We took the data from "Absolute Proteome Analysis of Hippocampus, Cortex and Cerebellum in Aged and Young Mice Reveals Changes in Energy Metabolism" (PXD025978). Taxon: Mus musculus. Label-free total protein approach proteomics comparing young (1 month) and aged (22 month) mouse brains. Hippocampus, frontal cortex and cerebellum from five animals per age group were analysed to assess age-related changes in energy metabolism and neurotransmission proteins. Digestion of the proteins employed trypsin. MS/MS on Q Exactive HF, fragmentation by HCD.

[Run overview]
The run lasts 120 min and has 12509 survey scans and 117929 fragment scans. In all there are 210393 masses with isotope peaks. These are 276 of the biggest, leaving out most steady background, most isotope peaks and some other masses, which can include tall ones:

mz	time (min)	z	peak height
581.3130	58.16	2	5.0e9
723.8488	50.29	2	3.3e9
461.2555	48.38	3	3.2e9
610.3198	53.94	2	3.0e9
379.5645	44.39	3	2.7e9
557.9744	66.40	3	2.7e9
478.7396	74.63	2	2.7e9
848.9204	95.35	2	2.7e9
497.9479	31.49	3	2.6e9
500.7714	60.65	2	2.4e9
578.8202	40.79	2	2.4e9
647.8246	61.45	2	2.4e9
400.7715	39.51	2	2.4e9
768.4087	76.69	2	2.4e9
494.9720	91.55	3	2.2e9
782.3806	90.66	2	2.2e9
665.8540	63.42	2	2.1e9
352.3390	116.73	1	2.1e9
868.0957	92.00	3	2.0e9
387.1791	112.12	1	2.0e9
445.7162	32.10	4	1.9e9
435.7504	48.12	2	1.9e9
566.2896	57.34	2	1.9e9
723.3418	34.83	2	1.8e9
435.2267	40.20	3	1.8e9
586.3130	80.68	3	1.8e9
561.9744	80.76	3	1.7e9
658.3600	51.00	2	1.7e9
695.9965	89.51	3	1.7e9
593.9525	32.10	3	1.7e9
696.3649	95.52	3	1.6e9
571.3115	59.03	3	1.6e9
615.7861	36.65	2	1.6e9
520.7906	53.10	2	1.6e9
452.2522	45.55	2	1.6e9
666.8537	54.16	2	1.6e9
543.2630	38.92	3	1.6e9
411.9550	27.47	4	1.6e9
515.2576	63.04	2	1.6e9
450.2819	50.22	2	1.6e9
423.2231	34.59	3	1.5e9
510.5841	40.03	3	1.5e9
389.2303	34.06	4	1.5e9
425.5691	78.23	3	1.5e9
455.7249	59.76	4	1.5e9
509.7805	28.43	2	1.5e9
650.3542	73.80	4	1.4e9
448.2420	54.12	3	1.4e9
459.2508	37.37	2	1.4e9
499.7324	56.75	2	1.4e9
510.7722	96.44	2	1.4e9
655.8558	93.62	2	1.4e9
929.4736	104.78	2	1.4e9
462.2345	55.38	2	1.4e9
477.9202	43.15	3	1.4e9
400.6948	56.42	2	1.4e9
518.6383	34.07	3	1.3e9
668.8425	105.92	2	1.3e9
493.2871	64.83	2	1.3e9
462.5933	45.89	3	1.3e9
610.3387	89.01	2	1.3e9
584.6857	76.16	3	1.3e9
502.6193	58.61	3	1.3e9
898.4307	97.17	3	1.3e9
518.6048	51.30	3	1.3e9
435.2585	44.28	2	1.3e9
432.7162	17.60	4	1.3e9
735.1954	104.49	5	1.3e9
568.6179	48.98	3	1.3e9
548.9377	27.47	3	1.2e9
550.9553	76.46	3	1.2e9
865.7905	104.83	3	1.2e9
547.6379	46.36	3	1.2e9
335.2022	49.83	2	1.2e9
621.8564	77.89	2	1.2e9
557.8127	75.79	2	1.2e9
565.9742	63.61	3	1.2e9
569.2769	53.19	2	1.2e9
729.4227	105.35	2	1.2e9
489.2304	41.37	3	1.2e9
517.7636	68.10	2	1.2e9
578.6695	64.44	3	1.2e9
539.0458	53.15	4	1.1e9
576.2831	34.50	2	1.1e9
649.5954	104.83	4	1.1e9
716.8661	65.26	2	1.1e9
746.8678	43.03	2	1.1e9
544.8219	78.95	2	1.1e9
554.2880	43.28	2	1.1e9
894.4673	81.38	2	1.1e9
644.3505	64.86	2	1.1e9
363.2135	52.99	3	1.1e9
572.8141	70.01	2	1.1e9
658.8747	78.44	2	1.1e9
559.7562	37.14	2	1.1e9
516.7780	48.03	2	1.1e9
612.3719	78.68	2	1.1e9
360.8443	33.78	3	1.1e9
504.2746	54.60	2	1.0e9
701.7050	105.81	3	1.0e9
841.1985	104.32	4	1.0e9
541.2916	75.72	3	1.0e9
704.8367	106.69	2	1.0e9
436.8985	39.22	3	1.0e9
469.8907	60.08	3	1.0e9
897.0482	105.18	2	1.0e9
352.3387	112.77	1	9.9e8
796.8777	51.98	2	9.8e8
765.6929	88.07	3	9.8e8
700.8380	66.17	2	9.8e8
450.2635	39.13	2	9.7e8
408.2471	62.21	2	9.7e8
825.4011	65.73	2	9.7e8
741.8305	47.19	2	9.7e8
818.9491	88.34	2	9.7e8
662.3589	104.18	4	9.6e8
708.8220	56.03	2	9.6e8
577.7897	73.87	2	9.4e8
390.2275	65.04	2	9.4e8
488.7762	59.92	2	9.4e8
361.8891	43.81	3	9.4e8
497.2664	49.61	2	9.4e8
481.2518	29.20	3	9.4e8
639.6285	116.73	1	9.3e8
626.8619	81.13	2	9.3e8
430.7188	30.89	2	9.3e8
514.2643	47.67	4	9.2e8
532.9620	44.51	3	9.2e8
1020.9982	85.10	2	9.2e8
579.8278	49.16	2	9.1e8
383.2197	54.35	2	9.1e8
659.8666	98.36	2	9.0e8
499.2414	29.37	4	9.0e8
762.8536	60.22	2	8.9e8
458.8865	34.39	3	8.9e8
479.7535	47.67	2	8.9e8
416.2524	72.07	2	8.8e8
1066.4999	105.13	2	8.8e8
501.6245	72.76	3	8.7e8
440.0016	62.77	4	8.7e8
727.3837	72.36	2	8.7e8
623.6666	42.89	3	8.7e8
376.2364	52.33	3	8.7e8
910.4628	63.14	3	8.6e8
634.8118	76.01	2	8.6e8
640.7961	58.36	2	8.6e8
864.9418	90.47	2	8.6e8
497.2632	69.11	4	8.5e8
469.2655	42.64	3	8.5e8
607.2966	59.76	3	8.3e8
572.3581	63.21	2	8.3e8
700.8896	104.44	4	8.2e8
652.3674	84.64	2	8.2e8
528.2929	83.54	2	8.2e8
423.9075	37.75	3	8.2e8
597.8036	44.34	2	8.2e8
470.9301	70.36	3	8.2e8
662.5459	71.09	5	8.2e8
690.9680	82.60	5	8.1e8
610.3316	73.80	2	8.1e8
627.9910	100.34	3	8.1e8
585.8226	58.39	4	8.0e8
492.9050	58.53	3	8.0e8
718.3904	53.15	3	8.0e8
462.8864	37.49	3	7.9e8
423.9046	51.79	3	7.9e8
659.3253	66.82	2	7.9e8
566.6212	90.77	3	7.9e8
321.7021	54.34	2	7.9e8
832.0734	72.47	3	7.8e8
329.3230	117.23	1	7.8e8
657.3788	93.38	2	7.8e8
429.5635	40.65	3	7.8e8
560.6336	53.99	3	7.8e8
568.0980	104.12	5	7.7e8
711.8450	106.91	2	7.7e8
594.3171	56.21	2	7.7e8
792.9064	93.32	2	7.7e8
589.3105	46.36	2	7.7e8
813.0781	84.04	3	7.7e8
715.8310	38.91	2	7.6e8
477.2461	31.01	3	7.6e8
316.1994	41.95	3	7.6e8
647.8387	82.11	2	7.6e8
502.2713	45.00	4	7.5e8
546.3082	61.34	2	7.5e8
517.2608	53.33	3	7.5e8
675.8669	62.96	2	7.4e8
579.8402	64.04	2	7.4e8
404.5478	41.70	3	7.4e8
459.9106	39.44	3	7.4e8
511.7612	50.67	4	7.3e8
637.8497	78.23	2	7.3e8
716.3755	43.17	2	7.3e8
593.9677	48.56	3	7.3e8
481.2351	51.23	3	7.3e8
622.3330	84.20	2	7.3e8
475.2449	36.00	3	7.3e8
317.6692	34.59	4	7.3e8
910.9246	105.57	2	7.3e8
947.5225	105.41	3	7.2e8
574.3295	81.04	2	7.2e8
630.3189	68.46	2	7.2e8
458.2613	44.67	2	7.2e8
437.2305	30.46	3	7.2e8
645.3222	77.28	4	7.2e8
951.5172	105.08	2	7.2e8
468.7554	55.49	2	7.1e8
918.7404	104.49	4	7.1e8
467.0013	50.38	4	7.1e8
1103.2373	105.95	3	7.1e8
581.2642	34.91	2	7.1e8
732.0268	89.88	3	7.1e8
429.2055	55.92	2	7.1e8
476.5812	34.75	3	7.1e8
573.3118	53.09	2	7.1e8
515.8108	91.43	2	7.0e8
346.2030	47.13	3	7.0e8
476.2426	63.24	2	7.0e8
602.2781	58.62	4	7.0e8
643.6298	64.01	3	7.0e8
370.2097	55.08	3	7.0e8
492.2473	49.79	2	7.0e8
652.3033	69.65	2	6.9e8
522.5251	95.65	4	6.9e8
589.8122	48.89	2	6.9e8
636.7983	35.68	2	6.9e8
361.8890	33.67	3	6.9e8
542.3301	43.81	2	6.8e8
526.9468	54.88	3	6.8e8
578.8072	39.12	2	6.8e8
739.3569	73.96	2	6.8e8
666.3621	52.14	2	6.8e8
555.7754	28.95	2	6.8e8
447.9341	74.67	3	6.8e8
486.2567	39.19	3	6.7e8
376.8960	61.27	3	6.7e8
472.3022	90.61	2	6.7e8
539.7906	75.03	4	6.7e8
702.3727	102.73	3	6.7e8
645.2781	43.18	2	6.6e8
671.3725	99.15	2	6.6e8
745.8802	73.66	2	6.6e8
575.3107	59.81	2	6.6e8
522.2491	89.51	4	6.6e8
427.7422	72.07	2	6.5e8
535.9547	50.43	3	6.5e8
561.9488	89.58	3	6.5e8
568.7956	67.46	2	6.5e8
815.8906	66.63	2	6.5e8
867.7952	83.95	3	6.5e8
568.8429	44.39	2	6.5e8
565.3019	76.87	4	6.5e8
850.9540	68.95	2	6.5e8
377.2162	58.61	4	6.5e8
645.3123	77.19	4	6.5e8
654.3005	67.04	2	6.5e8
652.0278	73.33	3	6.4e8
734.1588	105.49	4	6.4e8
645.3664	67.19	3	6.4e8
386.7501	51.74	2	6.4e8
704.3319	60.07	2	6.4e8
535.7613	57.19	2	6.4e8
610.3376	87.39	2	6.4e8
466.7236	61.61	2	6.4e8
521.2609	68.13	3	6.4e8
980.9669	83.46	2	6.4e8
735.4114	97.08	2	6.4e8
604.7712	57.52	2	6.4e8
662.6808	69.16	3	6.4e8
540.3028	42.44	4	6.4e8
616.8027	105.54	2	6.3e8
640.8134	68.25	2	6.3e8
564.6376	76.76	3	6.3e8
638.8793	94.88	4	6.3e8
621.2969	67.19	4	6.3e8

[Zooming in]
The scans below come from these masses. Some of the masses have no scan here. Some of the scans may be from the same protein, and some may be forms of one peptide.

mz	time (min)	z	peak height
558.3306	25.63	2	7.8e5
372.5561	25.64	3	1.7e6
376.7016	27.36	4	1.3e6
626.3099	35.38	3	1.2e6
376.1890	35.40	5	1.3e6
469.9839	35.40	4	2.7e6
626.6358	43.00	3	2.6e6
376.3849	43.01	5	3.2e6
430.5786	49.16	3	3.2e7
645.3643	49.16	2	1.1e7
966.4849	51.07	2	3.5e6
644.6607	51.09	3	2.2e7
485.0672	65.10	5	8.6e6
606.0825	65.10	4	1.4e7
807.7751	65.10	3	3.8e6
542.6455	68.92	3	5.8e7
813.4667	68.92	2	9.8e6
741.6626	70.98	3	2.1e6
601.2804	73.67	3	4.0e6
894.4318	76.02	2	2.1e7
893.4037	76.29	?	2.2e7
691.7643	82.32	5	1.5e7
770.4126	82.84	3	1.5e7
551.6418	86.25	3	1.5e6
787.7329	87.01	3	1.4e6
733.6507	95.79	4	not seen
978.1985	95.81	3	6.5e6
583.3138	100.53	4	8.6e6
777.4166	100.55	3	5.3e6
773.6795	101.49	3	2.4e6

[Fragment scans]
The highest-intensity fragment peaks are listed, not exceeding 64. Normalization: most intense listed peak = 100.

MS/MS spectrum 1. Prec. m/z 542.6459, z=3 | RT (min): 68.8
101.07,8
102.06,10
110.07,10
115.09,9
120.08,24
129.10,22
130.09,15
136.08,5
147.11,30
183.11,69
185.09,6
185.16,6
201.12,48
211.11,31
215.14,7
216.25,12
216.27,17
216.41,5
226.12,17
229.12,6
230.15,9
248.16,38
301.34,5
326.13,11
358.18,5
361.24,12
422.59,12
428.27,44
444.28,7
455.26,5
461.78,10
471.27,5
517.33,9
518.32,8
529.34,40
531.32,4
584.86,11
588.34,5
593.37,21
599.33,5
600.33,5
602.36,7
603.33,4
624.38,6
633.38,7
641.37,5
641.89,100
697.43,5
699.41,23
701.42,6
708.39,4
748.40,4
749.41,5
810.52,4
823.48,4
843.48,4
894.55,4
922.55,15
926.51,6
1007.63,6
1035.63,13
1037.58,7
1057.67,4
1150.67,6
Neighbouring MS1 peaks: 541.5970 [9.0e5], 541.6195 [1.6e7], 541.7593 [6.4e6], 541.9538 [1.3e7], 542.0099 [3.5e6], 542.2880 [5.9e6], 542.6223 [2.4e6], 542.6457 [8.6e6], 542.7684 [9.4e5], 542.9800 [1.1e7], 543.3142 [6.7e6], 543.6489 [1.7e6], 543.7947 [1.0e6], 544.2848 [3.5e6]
Sequence: EVDPQGLRTIGVITK
Reliability: very strong
Interpreted peaks: 641.89 [y12++]; 201.12 [a2]; 428.27 [y12+++]; 529.34 [y10++]; 248.16 [y2]; 211.11 [b2-H2O]; 147.11 [y1]; 699.41 [y13++]; 129.10 [y1-H2O]; 593.37 [y11++]; 226.12 [internal PQ]; 130.09 [y1-NH3]; 361.24 [y3]; 584.86 [y11-NH3++]; 326.13 [b3-H2O]; 102.06 [a1]; 517.33 [y5]; 230.15 [y2-H2O]; 101.07 [imm. Q]; 215.14 [internal TI]; 633.38 [y12-NH3++]; 444.28 [y8++]; 229.12 [b2]; 1057.67 [y10]

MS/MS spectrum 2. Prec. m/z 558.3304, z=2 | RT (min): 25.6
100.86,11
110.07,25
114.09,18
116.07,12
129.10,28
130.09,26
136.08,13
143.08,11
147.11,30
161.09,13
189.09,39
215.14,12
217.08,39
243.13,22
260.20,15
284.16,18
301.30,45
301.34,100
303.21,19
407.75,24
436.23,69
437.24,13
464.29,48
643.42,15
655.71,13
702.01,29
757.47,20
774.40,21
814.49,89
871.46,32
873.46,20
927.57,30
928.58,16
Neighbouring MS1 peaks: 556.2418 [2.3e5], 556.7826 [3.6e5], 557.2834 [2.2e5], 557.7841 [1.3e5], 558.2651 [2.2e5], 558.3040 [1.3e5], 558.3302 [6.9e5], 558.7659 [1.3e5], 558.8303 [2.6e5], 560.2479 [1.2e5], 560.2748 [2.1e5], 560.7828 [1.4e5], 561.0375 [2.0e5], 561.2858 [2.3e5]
Sequence: STIGNQVIRK
Reliability: very strong
Interpreted peaks: 814.49 [y7]; 464.29 [y8++]; 189.09 [b2]; 927.57 [y8]; 147.11 [y1]; 129.10 [y1-H2O]; 130.09 [y1-NH3]; 407.75 [y7++]; 757.47 [y6]; 303.21 [y2]; 284.16 [b3-H2O]; 643.42 [y5]; 161.09 [a2]

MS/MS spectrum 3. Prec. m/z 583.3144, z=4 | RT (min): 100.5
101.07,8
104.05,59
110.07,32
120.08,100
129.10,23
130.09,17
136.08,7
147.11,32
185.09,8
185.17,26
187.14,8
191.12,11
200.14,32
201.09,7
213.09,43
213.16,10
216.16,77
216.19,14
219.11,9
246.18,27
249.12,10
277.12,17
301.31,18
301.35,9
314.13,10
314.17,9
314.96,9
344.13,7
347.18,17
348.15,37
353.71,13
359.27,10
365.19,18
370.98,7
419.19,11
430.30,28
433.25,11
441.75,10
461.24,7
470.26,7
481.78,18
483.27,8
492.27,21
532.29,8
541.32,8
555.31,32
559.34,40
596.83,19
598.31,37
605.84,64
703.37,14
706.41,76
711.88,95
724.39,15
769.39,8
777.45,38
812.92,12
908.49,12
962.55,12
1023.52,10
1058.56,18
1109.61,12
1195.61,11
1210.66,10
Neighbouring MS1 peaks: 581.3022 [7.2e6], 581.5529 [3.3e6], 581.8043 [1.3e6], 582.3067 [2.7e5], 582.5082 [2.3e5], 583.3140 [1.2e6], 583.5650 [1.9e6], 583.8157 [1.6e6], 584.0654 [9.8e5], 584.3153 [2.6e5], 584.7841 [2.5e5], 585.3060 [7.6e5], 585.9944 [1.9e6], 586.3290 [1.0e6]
Sequence: NIHGIRTGLFTPDMAFEAIVK
Reliability: very strong
Interpreted peaks: 120.08 [imm. F]; 711.88 [b13++]; 706.41 [y6]; 605.84 [b11++]; 104.05 [imm. M]; 213.09 [internal PD]; 559.34 [y5]; 777.45 [y7]; 348.15 [internal AFE]; 555.31 [b10++]; 110.07 [imm. H]; 200.14 [a2]; 147.11 [y1]; 430.30 [y4]; 246.18 [y2]; 185.17 [internal IV-CO]; 129.10 [y1-H2O]; 596.83 [b11-H2O++]; 481.78 [b9++]; 365.19 [b3]; 277.12 [internal FE]; 347.18 [b3-H2O]; 130.09 [y1-NH3]; 703.37 [b13-NH3++]; 353.71 [y6++]; 812.92 [b15++]; 908.49 [y8]; 962.55 [b9]; 1109.61 [b10]; 419.19 [internal AFEA]; 191.12 [internal AF-CO]; 213.16 [internal IV]; 249.12 [internal FT]; 359.27 [y3]; 1023.52 [y9]; 314.13 [internal TPD]; 1210.66 [b11]; 314.17 [internal EAI]; 219.11 [internal AF]; 185.09 [internal PD-CO]; 344.13 [internal PDM]; 201.09 [internal EA]

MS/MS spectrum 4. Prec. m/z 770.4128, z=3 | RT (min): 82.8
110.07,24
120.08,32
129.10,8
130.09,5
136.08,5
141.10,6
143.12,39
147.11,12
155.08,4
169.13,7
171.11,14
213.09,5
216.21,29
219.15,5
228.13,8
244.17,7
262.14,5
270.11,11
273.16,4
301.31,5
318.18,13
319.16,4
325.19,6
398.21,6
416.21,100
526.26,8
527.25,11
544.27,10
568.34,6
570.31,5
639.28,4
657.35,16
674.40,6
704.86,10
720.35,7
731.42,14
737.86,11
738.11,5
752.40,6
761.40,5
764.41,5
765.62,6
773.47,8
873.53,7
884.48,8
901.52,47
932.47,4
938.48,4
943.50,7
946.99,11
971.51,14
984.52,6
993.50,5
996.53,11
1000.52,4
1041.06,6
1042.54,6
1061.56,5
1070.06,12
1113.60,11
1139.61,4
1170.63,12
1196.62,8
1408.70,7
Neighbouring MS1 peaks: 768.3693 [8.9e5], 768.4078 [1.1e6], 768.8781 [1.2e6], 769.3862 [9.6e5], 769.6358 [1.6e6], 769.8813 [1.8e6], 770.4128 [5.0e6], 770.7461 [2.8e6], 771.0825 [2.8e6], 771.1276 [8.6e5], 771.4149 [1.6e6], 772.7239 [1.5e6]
Sequence: GIFVTRVQPDGPASNLLQPGDK
Reliability: very strong
Interpreted peaks: 416.21 [y4]; 901.52 [b8]; 143.12 [a2]; 120.08 [imm. F]; 657.35 [y6]; 971.51 [y9]; 171.11 [b2]; 318.18 [b3]; 147.11 [y1]; 1170.63 [b11]; 1070.06 [y20++]; 527.25 [y5-NH3]; 1113.60 [b10]; 996.53 [y19++]; 946.99 [y18++]; 270.11 [internal PDG]; 544.27 [y5]; 704.86 [y14++]; 526.26 [y5-H2O]; 884.48 [y8]; 129.10 [y1-H2O]; 1196.62 [y12]; 773.47 [b7]; 228.13 [internal VQ]; 1408.70 [y14]; 873.53 [a8]; 1042.54 [y10]; 398.21 [y4-H2O]; 674.40 [b6]; 325.19 [internal VQP]; 130.09 [y1-NH3]; 262.14 [y2]; 1061.56 [y20-NH3++]; 761.40 [b15-H2O++]; 764.41 [p-H2O+++]; 213.09 [internal PD]; 570.31 [y11++]; 1139.61 [y11]; 938.48 [y18-NH3++]; 155.08 [internal GP]; 319.16 [y3]

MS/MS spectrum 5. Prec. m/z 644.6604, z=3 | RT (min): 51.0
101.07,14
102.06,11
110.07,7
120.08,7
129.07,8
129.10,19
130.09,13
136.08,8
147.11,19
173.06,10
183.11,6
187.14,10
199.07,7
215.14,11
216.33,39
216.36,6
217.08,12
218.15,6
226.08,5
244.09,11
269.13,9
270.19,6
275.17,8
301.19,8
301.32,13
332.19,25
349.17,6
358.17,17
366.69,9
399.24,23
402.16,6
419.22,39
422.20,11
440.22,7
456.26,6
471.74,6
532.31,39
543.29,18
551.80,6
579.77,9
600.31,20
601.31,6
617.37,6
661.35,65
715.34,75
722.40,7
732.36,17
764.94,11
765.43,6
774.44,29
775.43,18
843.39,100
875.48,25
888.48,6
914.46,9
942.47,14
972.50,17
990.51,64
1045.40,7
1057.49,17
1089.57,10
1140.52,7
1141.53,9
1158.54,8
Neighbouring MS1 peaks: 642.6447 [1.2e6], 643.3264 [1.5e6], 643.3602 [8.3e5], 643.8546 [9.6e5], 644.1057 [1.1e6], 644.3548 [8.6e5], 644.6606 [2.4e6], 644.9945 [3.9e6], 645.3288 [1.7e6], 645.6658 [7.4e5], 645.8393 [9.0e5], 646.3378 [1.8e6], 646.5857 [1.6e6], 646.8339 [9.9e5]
Sequence: RIEGSGDQVDTLELSGGAK
Reliability: very strong
Interpreted peaks: 843.39 [b8]; 715.34 [b7]; 661.35 [y7]; 990.51 [y10]; 419.22 [y5]; 532.31 [y6]; 774.44 [y8]; 875.48 [y9]; 332.19 [y4]; 399.24 [b3]; 600.31 [b6]; 147.11 [y1]; 129.10 [y1-H2O]; 543.29 [b5]; 972.50 [y10-H2O]; 358.17 [b7++]; 1057.49 [b10]; 942.47 [b9]; 101.07 [imm. Q]; 130.09 [y1-NH3]; 217.08 [internal DT]; 422.20 [b8++]; 244.09 [internal DQ]; 215.14 [internal TL]; 102.06 [imm. E]; 173.06 [internal GD]; 187.14 [internal TL-CO]; 1141.53 [b11-H2O iso1]; 579.77 [b11++]; 914.46 [a9]; 129.07 [internal GA]; 1158.54 [b11]; 275.17 [y3]; 1140.52 [b11-H2O]; 199.07 [internal DT-H2O]; 456.26 [b4]; 270.19 [b2]; 218.15 [y2]; 471.74 [b9++]; 349.17 [b7-H2O++]

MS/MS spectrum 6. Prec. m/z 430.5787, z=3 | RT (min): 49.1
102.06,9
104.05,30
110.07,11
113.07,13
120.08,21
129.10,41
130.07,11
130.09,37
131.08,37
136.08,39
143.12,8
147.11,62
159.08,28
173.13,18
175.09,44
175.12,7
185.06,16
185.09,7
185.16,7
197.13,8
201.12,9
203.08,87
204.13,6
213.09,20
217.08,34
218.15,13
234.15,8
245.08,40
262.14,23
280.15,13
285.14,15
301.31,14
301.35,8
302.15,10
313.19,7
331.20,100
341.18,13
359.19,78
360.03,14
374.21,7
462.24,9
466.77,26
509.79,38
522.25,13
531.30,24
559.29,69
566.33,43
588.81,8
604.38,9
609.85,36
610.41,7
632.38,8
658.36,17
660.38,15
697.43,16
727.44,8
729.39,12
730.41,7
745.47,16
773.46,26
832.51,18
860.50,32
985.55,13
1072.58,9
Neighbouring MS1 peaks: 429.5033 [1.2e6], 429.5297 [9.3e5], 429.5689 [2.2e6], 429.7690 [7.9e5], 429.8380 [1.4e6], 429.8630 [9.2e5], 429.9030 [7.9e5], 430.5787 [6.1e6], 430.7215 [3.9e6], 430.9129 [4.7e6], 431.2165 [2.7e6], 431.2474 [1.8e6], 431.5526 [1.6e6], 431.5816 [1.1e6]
Sequence: ASLLRAGVYPDK
Reliability: very strong
Interpreted peaks: 359.19 [y3]; 147.11 [y1]; 566.33 [y10++]; 129.10 [y1-H2O]; 136.08 [imm. Y]; 509.79 [y9++]; 131.08 [a2]; 130.09 [y1-NH3]; 609.85 [y11++]; 159.08 [b2]; 262.14 [y2]; 341.18 [y3-H2O]; 522.25 [y4]
Probably co-isolated: MAVPMPSK/2 at m/z 430.72, with 203.08 [b2]; 234.15 [y2]; 302.15 [b3]; 331.20 [y3]; 462.24 [y4]; 559.29 [y5]; 658.36 [y6]; 729.39 [y7]

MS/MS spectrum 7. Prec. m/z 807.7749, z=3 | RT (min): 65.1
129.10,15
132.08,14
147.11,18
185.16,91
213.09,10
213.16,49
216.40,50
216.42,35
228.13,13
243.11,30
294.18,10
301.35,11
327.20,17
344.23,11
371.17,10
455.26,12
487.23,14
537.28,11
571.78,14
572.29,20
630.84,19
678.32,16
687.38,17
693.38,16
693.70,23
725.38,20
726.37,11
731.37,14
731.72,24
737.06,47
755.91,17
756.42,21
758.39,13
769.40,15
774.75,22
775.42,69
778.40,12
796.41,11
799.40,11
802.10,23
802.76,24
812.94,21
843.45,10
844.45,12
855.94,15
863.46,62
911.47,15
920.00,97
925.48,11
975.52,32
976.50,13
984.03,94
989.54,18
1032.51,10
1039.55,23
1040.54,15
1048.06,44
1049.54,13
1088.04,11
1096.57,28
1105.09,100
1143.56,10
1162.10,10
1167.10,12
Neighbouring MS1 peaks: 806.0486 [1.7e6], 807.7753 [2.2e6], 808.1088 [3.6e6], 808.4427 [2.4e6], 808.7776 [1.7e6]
Sequence: VLNQQLTNHIRDTLPNFRNK
Reliability: very strong
Interpreted peaks: 1105.09 [y18++]; 920.00 [y15++]; 984.03 [y16++]; 185.16 [a2]; 775.42 [y6]; 863.46 [y14++]; 213.16 [b2]; 737.06 [y18+++]; 1048.06 [y17++]; 975.52 [y16-NH3++]; 243.11 [internal NQ]; 1096.57 [y18-NH3++]; 802.10 [p-NH3+++]; 1039.55 [y17-NH3++]; 774.75 [y19+++]; 812.94 [y13++]; 756.42 [y12++ iso1]; 630.84 [y10++]; 989.54 [y8]; 147.11 [y1]; 755.91 [y12++]; 327.20 [b3]; 687.38 [y11++]; 129.10 [y1-H2O]; 758.39 [y6-NH3]; 228.13 [internal LN]; 455.26 [b4]; 371.17 [internal NQQ]

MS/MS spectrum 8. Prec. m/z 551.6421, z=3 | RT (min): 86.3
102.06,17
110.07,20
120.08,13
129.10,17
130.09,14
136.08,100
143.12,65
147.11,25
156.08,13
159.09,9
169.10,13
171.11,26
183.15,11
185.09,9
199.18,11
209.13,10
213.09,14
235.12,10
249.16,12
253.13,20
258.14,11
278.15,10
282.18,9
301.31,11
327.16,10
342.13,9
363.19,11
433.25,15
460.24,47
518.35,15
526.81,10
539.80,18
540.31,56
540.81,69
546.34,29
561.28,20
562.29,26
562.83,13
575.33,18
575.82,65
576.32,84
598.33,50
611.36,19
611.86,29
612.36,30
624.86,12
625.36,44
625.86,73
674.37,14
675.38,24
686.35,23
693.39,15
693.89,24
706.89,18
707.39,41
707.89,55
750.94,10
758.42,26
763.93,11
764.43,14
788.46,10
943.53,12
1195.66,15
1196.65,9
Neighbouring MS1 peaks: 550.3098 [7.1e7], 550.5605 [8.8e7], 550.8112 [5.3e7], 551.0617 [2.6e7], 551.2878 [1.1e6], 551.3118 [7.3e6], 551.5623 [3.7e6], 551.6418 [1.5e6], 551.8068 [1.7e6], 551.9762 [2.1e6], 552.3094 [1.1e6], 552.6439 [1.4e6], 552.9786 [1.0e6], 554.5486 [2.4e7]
Sequence: GISSIPINLRVYSPH
Reliability: moderate
Interpreted peaks: 136.08 [imm. Y]; 540.81 [y9-H2O++]; 143.12 [a2]; 598.33 [y10++]; 171.11 [b2]; 110.07 [imm. H]; 253.13 [y2]; 1195.66 [y10]; 764.43 [b8-H2O]; 156.08 [y1]; 258.14 [b3]; 327.16 [b4-H2O]; 235.12 [y2-H2O]

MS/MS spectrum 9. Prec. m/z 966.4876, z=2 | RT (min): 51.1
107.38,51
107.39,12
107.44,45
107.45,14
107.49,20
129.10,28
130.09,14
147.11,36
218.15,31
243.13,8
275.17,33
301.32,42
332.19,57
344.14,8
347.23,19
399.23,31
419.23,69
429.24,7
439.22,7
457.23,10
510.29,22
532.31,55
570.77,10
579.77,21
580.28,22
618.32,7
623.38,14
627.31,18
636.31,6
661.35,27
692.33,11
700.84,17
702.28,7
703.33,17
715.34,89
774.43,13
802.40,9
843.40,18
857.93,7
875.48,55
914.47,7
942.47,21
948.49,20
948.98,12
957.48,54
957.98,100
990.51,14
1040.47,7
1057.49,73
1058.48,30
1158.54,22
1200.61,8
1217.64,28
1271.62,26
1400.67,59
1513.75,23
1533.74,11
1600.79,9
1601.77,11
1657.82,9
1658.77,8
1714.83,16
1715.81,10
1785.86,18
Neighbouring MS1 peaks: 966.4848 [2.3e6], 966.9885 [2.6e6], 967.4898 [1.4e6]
Same neutral mass as scan 5, in a different charge state and at about the same time. Shared peaks include scan 5's y3, y4, y5, y6, y7, y8, y9 and y10.
Sequence: RIEGSGDQVDTLELSGGAK
Reliability: very strong
Interpreted peaks: 957.98 [p-NH3++]; 715.34 [b7]; 1057.49 [b10]; 419.23 [y5]; 1400.67 [b13]; 332.19 [y4]; 875.48 [y9]; 532.31 [y6]; 957.48 [p-H2O++]; 147.11 [y1]; 275.17 [y3]; 218.15 [y2]; 399.23 [b3]; 129.10 [y1-H2O]; 1217.64 [y12]; 661.35 [y7]; 1271.62 [b12]; 1513.75 [b14]; 1158.54 [b11]; 580.28 [b11++ iso1]; 942.47 [b9]; 579.77 [b11++]; 627.31 [b12-H2O++]; 843.40 [b8]; 1785.86 [b18]; 700.84 [b13++]; 1714.83 [b17]; 130.09 [y1-NH3]; 990.51 [y10]; 774.43 [y8]; 1533.74 [y16]; 692.33 [b13-NH3++]; 570.77 [b11-H2O++]; 1657.82 [b16]; 1600.79 [b15]; 1200.61 [y12-NH3]; 243.13 [internal IE]; 429.24 [y9-H2O++]; 857.93 [b17++]; 914.47 [a9]; 1040.47 [b10-NH3]; 636.31 [b12++]

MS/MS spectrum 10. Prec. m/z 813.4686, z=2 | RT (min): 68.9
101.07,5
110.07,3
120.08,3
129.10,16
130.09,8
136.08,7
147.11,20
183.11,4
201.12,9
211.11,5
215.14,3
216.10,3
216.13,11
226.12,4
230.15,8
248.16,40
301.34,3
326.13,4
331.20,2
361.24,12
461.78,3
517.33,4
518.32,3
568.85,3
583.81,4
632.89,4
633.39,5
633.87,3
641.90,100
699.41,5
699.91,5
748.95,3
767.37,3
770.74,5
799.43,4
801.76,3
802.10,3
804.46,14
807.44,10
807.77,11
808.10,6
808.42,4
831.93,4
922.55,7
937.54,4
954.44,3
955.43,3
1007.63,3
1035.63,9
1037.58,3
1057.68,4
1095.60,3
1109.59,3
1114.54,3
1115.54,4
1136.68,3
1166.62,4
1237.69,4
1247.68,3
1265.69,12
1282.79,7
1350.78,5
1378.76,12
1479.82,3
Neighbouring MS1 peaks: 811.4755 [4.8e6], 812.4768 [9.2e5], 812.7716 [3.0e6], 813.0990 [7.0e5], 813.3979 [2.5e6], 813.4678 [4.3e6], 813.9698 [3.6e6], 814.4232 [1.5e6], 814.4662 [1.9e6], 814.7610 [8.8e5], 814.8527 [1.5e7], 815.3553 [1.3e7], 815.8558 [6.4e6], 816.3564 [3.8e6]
Same neutral mass as scan 1, in a different charge state and at about the same time. The peaks in common include scan 1's y1, y2, y3, y5, y10, y12++ and y13++.
Sequence: EVDPQGLRTIGVITK
Reliability: very strong
Interpreted peaks: 641.90 [y12++]; 248.16 [y2]; 147.11 [y1]; 129.10 [y1-H2O]; 804.46 [p-H2O++]; 1265.69 [b12]; 361.24 [y3]; 1378.76 [b13]; 201.12 [a2]; 130.09 [y1-NH3]; 230.15 [y2-H2O]; 1282.79 [y12]; 699.91 [y13++ iso1]; 633.39 [y12-H2O++ iso1]; 699.41 [y13++]; 1350.78 [a13]; 211.11 [b2-H2O]; 101.07 [imm. Q]; 517.33 [y5]; 1166.62 [b11]; 632.89 [y12-H2O++]; 226.12 [internal PQ]; 583.81 [b11++]; 1057.68 [y10]; 326.13 [b3-H2O]; 1237.69 [a12]; 1479.82 [b14]; 1109.59 [b10]; 1247.68 [b12-H2O]; 748.95 [y14++]; 215.14 [internal TI]

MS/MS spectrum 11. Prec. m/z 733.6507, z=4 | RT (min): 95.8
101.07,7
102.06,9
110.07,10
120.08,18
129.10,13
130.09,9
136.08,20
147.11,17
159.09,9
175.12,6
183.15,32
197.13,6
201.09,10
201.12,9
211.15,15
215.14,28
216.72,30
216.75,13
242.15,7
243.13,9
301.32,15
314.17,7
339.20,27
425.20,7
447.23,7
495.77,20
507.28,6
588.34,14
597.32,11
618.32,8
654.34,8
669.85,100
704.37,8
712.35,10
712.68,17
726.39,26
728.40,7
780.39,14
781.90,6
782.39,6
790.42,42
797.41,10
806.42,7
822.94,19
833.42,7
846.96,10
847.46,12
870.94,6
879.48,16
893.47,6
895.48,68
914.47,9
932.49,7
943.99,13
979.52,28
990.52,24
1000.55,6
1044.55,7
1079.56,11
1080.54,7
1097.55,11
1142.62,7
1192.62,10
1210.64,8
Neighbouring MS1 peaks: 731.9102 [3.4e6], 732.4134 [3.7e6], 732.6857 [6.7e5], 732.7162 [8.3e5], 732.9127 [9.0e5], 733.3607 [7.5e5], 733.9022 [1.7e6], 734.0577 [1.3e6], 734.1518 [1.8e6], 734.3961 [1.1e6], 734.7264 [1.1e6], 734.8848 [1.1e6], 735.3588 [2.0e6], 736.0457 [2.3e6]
Sequence: VTIQQFQSPLPIQIPSSQATRGPQPGR
Reliability: strong
Interpreted peaks: 669.85 [y13++]; 895.48 [y17++]; 790.42 [y15++]; 339.20 [internal PIQ]; 726.39 [y14++]; 120.08 [imm. F]; 847.46 [y16++ iso1]; 597.32 [y17+++]; 846.96 [y16++]; 201.12 [b2]; 914.47 [b8-H2O]; 932.49 [b8]; 1142.62 [b10]; 101.07 [imm. Q]; 781.90 [y15-NH3++]; 1000.55 [y19++]; 175.12 [y1]

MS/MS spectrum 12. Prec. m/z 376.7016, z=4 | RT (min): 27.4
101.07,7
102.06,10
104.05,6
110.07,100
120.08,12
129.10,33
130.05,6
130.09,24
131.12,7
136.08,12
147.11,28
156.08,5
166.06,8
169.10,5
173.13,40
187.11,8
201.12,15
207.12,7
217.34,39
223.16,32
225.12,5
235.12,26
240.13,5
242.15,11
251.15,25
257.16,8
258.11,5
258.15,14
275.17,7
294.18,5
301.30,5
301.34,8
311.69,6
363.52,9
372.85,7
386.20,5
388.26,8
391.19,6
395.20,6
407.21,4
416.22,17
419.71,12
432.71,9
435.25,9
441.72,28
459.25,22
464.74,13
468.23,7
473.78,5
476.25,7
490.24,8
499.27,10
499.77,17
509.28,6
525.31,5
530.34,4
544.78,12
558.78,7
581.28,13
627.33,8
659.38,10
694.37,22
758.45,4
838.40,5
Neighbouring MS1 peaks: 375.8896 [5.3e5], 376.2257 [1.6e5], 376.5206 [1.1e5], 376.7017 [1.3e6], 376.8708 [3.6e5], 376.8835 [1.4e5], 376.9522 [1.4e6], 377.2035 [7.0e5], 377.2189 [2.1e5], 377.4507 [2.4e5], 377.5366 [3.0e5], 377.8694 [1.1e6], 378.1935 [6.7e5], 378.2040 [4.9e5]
Sequence: HIADRMGTPHLQK
Reliability: very strong
Interpreted peaks: 110.07 [imm. H]; 129.10 [y1-H2O]; 223.16 [a2]; 441.72 [b8++]; 147.11 [y1]; 251.15 [b2]; 130.09 [y1-NH3]; 258.15 [y2-NH3]; 432.71 [b8-H2O++]; 388.26 [y3]; 627.33 [y11++]; 257.16 [y2-H2O]; 490.24 [b9++]; 558.78 [b10++]; 101.07 [imm. Q]; 372.85 [b10+++]; 275.17 [y2]; 104.05 [imm. M]; 391.19 [b7++]; 311.69 [y5++]; 525.31 [y4]

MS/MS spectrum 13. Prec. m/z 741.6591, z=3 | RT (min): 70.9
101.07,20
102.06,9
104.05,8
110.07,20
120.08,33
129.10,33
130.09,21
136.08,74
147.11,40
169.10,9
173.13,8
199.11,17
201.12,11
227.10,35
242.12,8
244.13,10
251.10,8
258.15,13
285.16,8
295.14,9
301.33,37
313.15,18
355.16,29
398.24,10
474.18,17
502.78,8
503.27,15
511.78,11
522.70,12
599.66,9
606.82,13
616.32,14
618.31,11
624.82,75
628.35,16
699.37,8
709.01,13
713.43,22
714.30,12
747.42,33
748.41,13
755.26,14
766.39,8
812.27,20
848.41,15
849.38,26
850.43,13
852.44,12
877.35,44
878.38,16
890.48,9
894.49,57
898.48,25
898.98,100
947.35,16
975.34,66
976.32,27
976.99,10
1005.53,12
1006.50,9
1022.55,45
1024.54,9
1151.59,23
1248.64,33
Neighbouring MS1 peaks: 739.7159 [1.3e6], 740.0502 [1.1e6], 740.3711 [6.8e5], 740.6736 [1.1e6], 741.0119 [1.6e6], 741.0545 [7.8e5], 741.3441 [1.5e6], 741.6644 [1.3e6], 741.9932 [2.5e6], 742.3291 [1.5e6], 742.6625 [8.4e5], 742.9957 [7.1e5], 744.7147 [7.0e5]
Sequence: GQRS(+79.97)MDGYPEQFCVRIEK
Reliability: strong
Interpreted peaks: 624.82 [y10++]; 136.08 [imm. Y]; 975.34 [b8]; 894.49 [y7]; 1022.55 [y8]; 877.35 [b8-H3PO4]; 147.11 [y1]; 227.10 [internal PE]; 120.08 [imm. F]; 1248.64 [y10]; 129.10 [y1-H2O]; 747.42 [y6]; 355.16 [internal PEQ]; 849.38 [y14-NH3++]; 1151.59 [y9]; 130.09 [y1-NH3]; 101.07 [imm. Q]; 812.27 [b7]; 199.11 [internal PE-CO]; 947.35 [a8]; 503.27 [y8-NH3++]; 616.32 [y10-NH3++]; 755.26 [b6]; 258.15 [y2-H2O]; 709.01 [p-H3PO4+++]; 714.30 [b7-H3PO4]; 1005.53 [y8-NH3]; 511.78 [y8++]; 102.06 [imm. E]; 502.78 [y8-H2O++]; 104.05 [imm. M]

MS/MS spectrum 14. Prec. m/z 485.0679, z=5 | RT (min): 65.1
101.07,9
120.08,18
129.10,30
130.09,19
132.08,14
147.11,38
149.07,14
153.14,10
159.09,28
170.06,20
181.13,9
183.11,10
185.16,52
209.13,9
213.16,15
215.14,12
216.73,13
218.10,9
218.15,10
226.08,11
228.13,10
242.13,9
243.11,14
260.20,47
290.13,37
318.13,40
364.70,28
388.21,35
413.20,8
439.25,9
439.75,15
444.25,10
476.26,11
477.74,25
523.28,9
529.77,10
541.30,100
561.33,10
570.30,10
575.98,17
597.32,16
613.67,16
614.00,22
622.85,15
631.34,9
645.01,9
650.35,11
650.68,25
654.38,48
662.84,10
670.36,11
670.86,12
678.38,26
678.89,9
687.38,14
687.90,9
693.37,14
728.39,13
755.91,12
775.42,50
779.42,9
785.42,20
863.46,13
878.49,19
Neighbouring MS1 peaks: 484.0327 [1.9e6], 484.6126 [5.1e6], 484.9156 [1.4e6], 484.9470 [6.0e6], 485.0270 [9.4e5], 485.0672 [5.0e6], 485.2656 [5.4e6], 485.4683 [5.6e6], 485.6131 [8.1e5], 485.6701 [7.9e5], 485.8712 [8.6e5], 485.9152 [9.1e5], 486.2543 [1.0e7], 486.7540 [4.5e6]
The same neutral mass as scan 7, at another charge and at about the same time. Recurring here: that scan's b2, y1, y6, y11++, y12++ and y14++.
Sequence: VLNQQLTNHIRDTLPNFRNK
Reliability: strong
Interpreted peaks: 185.16 [a2]; 775.42 [y6]; 147.11 [y1]; 388.21 [y6++]; 129.10 [y1-H2O]; 614.00 [y15+++ iso1]; 130.09 [y1-NH3]; 120.08 [imm. F]; 575.98 [y14+++]; 613.67 [y15+++]; 213.16 [b2]; 687.38 [y11++]; 863.46 [y14++]; 755.91 [y12++]; 101.07 [imm. Q]

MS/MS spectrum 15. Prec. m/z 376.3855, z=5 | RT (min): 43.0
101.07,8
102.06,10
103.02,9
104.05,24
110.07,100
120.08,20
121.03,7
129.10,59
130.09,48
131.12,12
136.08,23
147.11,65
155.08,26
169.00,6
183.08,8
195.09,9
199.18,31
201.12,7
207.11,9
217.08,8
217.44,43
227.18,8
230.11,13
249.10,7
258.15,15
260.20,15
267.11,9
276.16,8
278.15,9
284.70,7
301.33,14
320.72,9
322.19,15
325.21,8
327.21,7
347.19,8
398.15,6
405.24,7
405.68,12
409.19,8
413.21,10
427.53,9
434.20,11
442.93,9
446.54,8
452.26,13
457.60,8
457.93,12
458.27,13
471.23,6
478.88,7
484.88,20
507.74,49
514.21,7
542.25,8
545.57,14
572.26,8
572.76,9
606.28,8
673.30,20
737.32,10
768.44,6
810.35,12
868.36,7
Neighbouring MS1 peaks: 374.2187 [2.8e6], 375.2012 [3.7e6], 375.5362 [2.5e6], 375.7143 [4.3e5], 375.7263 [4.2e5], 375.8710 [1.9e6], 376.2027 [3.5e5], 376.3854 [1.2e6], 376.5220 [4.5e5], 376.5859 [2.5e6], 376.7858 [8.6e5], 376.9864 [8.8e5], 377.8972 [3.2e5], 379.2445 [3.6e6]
Sequence: ILQAN(+0.98)GHSFVHMEHEK
Reliability: strong
Interpreted peaks: 110.07 [imm. H]; 147.11 [y1]; 129.10 [y1-H2O]; 130.09 [y1-NH3]; 199.18 [a2]; 104.05 [imm. M]; 484.88 [y12+++]; 120.08 [imm. F]; 673.30 [y5]; 258.15 [y2-H2O]; 405.68 [y6++]; 810.35 [y6]; 413.21 [y3]; 102.06 [imm. E]; 572.76 [y9++ iso1]; 427.53 [y10+++]; 267.11 [internal EH]; 195.09 [internal GH]; 207.11 [y3++]; 446.54 [y11+++]; 542.25 [y4]; 227.18 [b2]; 276.16 [y2]; 572.26 [y9++]; 101.07 [imm. Q]; 249.10 [internal EH-H2O]; 398.15 [internal HME]; 471.23 [internal HSFV]

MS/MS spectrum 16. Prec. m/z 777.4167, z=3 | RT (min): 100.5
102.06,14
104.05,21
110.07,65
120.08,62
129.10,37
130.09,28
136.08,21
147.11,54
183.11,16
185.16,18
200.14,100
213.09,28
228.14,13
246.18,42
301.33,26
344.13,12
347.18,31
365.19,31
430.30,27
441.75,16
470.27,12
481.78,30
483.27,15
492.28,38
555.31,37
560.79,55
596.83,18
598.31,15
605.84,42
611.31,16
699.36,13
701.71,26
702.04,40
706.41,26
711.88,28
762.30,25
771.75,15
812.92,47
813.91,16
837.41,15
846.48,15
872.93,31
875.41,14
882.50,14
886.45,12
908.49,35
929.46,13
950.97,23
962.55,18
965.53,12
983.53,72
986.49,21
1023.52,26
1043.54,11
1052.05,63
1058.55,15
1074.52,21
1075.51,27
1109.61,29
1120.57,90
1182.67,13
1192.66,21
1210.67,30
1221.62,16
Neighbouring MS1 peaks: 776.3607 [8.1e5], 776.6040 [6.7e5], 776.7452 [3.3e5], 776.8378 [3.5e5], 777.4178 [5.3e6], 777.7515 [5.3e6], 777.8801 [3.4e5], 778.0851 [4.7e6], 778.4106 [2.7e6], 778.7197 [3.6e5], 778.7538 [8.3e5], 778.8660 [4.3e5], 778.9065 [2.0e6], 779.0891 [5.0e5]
Same neutral mass as scan 3, in a different charge state and at about the same time. Recurring here: scan 3's b13++, b15++, y1, y2, y4, y6, y8 and y9.
Sequence: NIHGIRTGLFTPDMAFEAIVK
Reliability: very strong
Interpreted peaks: 200.14 [a2]; 1120.57 [y10]; 983.53 [y18++]; 110.07 [imm. H]; 1052.05 [y19++]; 120.08 [imm. F]; 560.79 [y10++]; 147.11 [y1]; 812.92 [b15++]; 246.18 [y2]; 605.84 [b11++]; 702.04 [y19+++ iso1]; 129.10 [y1-H2O]; 555.31 [b10++]; 908.49 [y8]; 365.19 [b3]; 347.18 [b3-H2O]; 481.78 [b9++]; 1210.67 [b11]; 1109.61 [b10]; 711.88 [b13++]; 130.09 [y1-NH3]; 213.09 [internal PD]; 430.30 [y4]; 706.41 [y6]; 1023.52 [y9]; 701.71 [y19+++]; 950.97 [b17++]; 1192.66 [b11-H2O]; 104.05 [imm. M]; 986.49 [b18++]; 596.83 [b11-H2O++]; 962.55 [b9]; 611.31 [y11++]; 1221.62 [y11]; 771.75 [p-NH3+++]; 102.06 [imm. E]; 228.14 [b2]; 1182.67 [a11]; 886.45 [b16++]; 344.13 [internal PDM]; 1043.54 [y19-NH3++]

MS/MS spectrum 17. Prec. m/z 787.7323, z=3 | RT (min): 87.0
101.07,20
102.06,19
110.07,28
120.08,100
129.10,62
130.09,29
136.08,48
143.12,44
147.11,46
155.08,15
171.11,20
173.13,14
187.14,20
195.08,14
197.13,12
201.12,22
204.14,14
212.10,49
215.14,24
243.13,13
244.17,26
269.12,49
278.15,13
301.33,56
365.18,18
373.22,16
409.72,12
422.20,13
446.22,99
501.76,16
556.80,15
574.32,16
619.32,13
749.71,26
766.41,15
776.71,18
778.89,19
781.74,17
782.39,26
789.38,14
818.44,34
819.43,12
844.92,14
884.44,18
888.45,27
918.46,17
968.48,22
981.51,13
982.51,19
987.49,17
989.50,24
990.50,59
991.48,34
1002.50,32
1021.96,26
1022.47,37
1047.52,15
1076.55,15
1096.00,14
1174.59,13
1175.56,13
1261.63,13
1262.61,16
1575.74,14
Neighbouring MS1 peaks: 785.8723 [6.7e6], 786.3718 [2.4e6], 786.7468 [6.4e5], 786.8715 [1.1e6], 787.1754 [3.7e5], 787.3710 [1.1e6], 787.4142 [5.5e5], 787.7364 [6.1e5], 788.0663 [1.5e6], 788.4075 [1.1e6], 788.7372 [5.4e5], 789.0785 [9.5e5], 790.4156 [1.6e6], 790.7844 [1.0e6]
Sequence: NPGLGFSISGGISGQGNPFKPSDK
Reliability: very strong
Interpreted peaks: 120.08 [imm. F]; 446.22 [y4]; 129.10 [y1-H2O]; 990.50 [y20++]; 269.12 [b3]; 212.10 [b2]; 147.11 [y1]; 143.12 [internal GL-CO]; 818.44 [y7]; 130.09 [y1-NH3]; 888.45 [y18++]; 989.50 [y9]; 201.12 [internal SI]; 101.07 [imm. Q]; 171.11 [internal GL]; 365.18 [b4-NH3]; 987.49 [b11]; 781.74 [p-H2O+++]; 373.22 [internal PFK]; 574.32 [y5]; 155.08 [internal PG]; 844.92 [y17++]; 173.13 [internal SI-CO]; 195.08 [b2-NH3]; 422.20 [b5-NH3]; 1174.59 [y11]; 1261.63 [y12]; 409.72 [y7++]

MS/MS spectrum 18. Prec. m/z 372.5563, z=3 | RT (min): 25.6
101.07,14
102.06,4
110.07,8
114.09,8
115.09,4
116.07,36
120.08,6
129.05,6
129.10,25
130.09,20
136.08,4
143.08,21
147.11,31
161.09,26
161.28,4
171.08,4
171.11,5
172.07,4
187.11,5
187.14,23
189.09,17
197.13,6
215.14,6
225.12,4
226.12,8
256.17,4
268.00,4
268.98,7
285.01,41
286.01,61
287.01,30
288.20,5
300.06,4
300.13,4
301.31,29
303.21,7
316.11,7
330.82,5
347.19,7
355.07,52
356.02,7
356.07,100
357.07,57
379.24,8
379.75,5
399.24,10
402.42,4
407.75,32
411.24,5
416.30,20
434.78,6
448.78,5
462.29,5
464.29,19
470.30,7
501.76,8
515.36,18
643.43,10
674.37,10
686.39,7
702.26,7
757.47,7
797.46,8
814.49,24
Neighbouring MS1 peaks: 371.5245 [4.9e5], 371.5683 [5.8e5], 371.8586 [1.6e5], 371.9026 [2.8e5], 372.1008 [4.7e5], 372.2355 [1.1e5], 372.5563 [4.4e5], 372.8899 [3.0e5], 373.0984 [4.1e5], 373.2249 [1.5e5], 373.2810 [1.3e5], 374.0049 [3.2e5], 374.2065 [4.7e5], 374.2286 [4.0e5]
Same neutral mass as scan 2, in a different charge state and at about the same time. Recurring here: that scan's b2, y1, y2, y5, y6, y7, y7++ and y8++.
Sequence: STIGNQVIRK
Reliability: very strong
Interpreted peaks: 407.75 [y7++]; 147.11 [y1]; 161.09 [a2]; 129.10 [y1-H2O]; 814.49 [y7]; 130.09 [y1-NH3]; 416.30 [y3]; 464.29 [y8++]; 515.36 [y4]; 189.09 [b2]; 101.07 [imm. Q]; 643.43 [y5]; 399.24 [y7-NH3++]; 797.46 [y7-NH3]; 379.24 [y6++]; 757.47 [y6]; 303.21 [y2]; 300.13 [internal GNQ]; 171.08 [b2-H2O]

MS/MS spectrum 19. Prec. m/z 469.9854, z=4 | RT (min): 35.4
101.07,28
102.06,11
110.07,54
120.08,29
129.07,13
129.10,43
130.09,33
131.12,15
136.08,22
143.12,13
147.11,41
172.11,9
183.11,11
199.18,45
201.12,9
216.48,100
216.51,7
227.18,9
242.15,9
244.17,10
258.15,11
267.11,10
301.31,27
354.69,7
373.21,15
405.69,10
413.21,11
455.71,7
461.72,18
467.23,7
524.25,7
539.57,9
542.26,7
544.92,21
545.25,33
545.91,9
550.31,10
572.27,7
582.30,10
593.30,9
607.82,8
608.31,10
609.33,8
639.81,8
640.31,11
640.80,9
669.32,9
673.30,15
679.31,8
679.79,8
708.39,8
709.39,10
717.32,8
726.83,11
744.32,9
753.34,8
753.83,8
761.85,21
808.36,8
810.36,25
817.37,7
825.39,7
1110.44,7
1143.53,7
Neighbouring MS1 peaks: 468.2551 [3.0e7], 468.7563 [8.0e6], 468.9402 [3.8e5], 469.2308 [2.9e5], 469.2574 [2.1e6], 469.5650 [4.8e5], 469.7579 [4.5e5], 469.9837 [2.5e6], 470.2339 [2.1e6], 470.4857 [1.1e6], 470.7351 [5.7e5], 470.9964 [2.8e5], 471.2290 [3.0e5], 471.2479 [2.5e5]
Compared with scan 15, the neutral mass is about 0.98 Da lighter. The peaks in common include that scan's b2, y1, y3, y4, y5, y6, y6++ and y9++.
Sequence: ILQANGHSFVHMEHEK
Reliability: very strong
Interpreted peaks: 110.07 [imm. H]; 199.18 [a2]; 129.10 [y1-H2O]; 147.11 [y1]; 130.09 [y1-NH3]; 120.08 [imm. F]; 101.07 [imm. Q]; 810.36 [y6]; 761.85 [y13++]; 673.30 [y5]; 413.21 [y3]; 258.15 [y2-H2O]; 102.06 [imm. E]; 405.69 [y6++]; 227.18 [b2]; 640.80 [y10++]; 669.32 [y11++]; 717.32 [y12-H2O++]; 753.83 [y13-NH3++ iso1]; 753.34 [y13-NH3++]; 572.27 [y9++]; 542.26 [y4]; 817.37 [y14-NH3++]; 524.25 [y4-H2O]; 1143.53 [y9]

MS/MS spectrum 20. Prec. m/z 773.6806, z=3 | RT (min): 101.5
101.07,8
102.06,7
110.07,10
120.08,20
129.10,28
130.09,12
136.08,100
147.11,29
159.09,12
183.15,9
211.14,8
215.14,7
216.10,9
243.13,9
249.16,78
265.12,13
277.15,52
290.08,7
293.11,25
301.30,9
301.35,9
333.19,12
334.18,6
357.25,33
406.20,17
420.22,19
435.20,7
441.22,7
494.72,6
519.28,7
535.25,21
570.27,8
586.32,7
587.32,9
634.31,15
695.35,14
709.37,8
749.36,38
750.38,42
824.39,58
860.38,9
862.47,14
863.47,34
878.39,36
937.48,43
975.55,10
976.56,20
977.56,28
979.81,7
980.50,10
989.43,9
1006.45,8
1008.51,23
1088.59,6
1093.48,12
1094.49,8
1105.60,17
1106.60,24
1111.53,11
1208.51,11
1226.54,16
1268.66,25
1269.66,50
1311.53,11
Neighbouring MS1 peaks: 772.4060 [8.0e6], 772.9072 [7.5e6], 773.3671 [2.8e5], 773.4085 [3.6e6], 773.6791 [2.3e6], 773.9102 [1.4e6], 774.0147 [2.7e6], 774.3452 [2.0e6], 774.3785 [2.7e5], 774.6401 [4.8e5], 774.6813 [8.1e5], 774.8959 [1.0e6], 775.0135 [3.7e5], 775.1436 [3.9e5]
Sequence: DYRFLELACDSQEDVDSWK
Reliability: very strong
Interpreted peaks: 136.08 [imm. Y]; 824.39 [b6]; 937.48 [b7]; 878.39 [y7]; 147.11 [y1]; 129.10 [y1-H2O]; 1008.51 [b8]; 535.25 [y4]; 120.08 [imm. F]; 420.22 [y3]; 1226.54 [b10]; 634.31 [y5]; 695.35 [b5]; 1093.48 [y9]; 130.09 [y1-NH3]; 333.19 [y2]; 159.09 [imm. W]; 1111.53 [b9]; 1208.51 [y10]; 989.43 [y8-NH3]; 860.38 [y7-H2O]; 216.10 [internal SQ]; 243.13 [internal LE]; 1006.45 [y8]; 101.07 [imm. Q]; 1094.49 [b9-NH3]; 290.08 [internal ACD]; 435.20 [b3]; 102.06 [imm. E]; 215.14 [internal LE-CO]; 494.72 [y8-H2O++]
Probably co-isolated: YLYELLYNDPIK/2 at m/z 772.41, with 277.15 [b2]; 357.25 [y3]; 586.32 [y5]; 862.47 [y7]; 975.55 [y8]

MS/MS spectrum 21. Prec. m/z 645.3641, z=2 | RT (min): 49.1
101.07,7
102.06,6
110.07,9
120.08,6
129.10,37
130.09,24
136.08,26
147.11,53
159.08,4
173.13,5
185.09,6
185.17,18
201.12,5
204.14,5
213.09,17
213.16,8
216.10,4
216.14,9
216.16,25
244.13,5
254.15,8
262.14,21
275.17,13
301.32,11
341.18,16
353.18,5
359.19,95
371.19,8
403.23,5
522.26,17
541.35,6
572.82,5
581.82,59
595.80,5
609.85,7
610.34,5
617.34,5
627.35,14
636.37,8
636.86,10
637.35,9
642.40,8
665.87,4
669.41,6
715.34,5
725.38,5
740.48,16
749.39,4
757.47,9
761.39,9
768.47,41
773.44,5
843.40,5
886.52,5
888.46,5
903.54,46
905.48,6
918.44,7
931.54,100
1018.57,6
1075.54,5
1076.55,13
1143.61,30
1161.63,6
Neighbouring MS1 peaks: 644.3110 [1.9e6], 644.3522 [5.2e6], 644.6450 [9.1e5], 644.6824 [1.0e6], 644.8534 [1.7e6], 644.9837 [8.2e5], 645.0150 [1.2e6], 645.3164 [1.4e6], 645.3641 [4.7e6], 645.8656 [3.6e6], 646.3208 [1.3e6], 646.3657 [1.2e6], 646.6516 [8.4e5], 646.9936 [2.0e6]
The same neutral mass as scan 6, at another charge and at about the same time. The peaks in common include that scan's b2, y1, y2, y3, y4 and y11++.
Sequence: ASLLRAGVYPDK
Reliability: very strong
Interpreted peaks: 931.54 [b9]; 359.19 [y3]; 147.11 [y1]; 903.54 [a9]; 768.47 [b8]; 129.10 [y1-H2O]; 1143.61 [b11]; 136.08 [imm. Y]; 130.09 [y1-NH3]; 262.14 [y2]; 213.09 [internal PD]; 522.26 [y4]; 341.18 [y3-H2O]; 740.48 [a8]; 254.15 [b3-H2O]; 609.85 [y11++]; 669.41 [b7]; 541.35 [b5]; 1018.57 [y9]; 185.09 [internal PD-CO]; 905.48 [y8]; 244.13 [y2-H2O]; 888.46 [y8-NH3]; 201.12 [internal SL]; 173.13 [internal SL-CO]; 159.08 [b2]; 749.39 [y7]

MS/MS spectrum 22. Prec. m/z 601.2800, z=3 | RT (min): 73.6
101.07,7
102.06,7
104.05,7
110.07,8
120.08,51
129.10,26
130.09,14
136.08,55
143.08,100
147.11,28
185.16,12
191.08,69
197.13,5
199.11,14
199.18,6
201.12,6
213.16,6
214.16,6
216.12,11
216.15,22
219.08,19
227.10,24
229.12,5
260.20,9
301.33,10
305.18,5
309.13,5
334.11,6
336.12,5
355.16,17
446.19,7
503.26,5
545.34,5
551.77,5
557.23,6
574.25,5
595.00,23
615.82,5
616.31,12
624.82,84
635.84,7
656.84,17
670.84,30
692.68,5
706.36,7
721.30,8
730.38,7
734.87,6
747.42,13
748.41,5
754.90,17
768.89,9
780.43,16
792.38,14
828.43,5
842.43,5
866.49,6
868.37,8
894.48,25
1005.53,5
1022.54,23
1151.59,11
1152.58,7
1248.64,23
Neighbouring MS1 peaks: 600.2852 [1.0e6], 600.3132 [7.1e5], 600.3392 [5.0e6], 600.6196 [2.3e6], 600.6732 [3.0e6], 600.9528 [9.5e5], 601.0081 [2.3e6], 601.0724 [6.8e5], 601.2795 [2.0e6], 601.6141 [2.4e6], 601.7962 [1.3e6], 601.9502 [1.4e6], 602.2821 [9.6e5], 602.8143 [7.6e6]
Compared with scan 13, the neutral mass is about 421.14 Da lighter. Recurring here: scan 13's y1, y6, y7, y8, y9, y10 and y10++.
Sequence: SMDGYPEQFCVRIEK
Reliability: very strong
Interpreted peaks: 624.82 [y10++]; 191.08 [a2]; 136.08 [imm. Y]; 120.08 [imm. F]; 147.11 [y1]; 129.10 [y1-H2O]; 894.48 [y7]; 227.10 [internal PE]; 1022.54 [y8]; 1248.64 [y10]; 219.08 [b2]; 355.16 [internal PEQ]; 199.11 [internal PE-CO]; 792.38 [y13++]; 130.09 [y1-NH3]; 747.42 [y6]; 616.31 [y10-NH3++]; 1151.59 [y9]; 102.06 [imm. E]; 101.07 [imm. Q]; 706.36 [y11++]; 104.05 [imm. M]; 334.11 [b3]; 734.87 [y12++]; 336.12 [internal DGY]; 503.26 [y8-NH3++]; 545.34 [y4]; 1005.53 [y8-NH3]; 615.82 [y10-H2O++]

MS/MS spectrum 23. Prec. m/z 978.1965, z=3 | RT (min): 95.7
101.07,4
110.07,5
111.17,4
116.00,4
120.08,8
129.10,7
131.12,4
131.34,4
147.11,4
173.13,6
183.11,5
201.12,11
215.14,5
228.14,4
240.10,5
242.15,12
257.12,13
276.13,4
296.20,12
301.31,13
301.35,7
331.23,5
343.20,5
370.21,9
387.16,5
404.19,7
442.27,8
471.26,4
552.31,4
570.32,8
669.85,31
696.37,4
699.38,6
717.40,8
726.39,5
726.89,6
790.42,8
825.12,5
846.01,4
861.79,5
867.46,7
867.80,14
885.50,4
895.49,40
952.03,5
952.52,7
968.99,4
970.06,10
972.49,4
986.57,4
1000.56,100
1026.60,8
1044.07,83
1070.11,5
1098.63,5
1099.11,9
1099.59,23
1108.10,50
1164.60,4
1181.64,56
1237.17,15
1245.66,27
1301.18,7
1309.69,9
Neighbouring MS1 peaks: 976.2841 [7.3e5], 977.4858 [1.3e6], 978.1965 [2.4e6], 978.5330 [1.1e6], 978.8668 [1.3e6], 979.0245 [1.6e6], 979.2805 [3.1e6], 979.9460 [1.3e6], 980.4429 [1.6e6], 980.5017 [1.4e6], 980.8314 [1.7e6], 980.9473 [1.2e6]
Sequence: VTIQQFQSPLPIQIPSSQATRGPQPGR via the M+1 peak
Reliability: strong
Interpreted peaks: 1000.56 [y19++]; 1044.07 [y20++]; 1181.64 [y22++]; 1108.10 [y21++]; 895.49 [y17++]; 669.85 [y13++]; 1245.66 [y23++]; 1099.59 [y21-NH3++]; 257.12 [internal QQ]; 242.15 [internal IQ]; 296.20 [b3-H2O]; 201.12 [b2]; 1309.69 [y24++]; 370.21 [internal IQQ]; 442.27 [b4]; 570.32 [b5]; 790.42 [y15++]; 717.40 [b6]; 120.08 [imm. F]; 952.52 [y18++ iso1]; 1301.18 [y24-NH3++]; 404.19 [internal QQF]; 726.89 [y14++ iso1]; 699.38 [b6-H2O]; 173.13 [a2]; 952.03 [y18++]; 183.11 [b2-H2O]; 343.20 [internal TIQ]; 726.39 [y14++]; 215.14 [internal TI]; 552.31 [b5-H2O]; 276.13 [internal QF]; 471.26 [internal TIQQ]; 101.07 [imm. Q]

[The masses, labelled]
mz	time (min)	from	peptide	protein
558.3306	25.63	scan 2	STIGNQVIRK	Dnm3
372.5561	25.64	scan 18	STIGNQVIRK	Dnm3
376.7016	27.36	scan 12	HIADRMGTPHLQK	Dnm3
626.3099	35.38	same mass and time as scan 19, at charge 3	ILQANGHSFVHMEHEK	Lrrc7
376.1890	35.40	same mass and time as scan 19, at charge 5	ILQANGHSFVHMEHEK	Lrrc7
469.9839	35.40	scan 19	ILQANGHSFVHMEHEK	Lrrc7
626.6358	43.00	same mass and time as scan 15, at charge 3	ILQAN(+0.98)GHSFVHMEHEK	Lrrc7
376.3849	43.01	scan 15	ILQAN(+0.98)GHSFVHMEHEK	Lrrc7
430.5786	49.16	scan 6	ASLLRAGVYPDK	Dnm3
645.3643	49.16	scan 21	ASLLRAGVYPDK	Dnm3
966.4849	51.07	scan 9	RIEGSGDQVDTLELSGGAK	Dnm3
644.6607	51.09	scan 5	RIEGSGDQVDTLELSGGAK	Dnm3
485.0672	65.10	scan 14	VLNQQLTNHIRDTLPNFRNK	Dnm3
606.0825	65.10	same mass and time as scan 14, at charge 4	VLNQQLTNHIRDTLPNFRNK	Dnm3
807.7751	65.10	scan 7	VLNQQLTNHIRDTLPNFRNK	Dnm3
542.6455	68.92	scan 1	EVDPQGLRTIGVITK	Dnm3 (or a close relative)
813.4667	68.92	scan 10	EVDPQGLRTIGVITK	Dnm3 (or a close relative)
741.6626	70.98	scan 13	GQRS(+79.97)MDGYPEQFCVRIEK	Lrrc7
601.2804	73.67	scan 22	SMDGYPEQFCVRIEK	Lrrc7
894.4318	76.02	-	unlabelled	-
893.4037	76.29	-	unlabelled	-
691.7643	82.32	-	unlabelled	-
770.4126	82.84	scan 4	GIFVTRVQPDGPASNLLQPGDK	Lrrc7
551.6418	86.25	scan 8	GISSIPINLRVYSPH (uncertain)	Dnm3, if the peptide is right
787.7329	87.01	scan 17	NPGLGFSISGGISGQGNPFKPSDK	Lrrc7
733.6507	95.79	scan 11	VTIQQFQSPLPIQIPSSQATRGPQPGR	Lrrc7
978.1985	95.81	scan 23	VTIQQFQSPLPIQIPSSQATRGPQPGR via the M+1 peak	Lrrc7
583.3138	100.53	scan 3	NIHGIRTGLFTPDMAFEAIVK	Dnm3
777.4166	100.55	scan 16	NIHGIRTGLFTPDMAFEAIVK	Dnm3
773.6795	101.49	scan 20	DYRFLELACDSQEDVDSWK	Dnm3

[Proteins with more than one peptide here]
- Scans 1, 2, 3, 5, 6, 7, 9, 10, 12, 14, 16, 18, 20 and 21: 8 peptides of Dynamin-3 (Dnm3, Q8BZ98). These scans cover residues 192-206, 267-299, 343-361, 394-414, 510-519 and 595-625 of its 863 residues. 1 of the peptides could also come from a close relative. Scan 8 may belong here too.
- Scans 4, 11, 13, 15, 17, 19, 22 and 23: 6 peptides of Leucine-rich repeat-containing protein 7 (Lrrc7, Q80TE7). These scans cover residues 1356-1382 and 1389-1468 of its 1490 residues.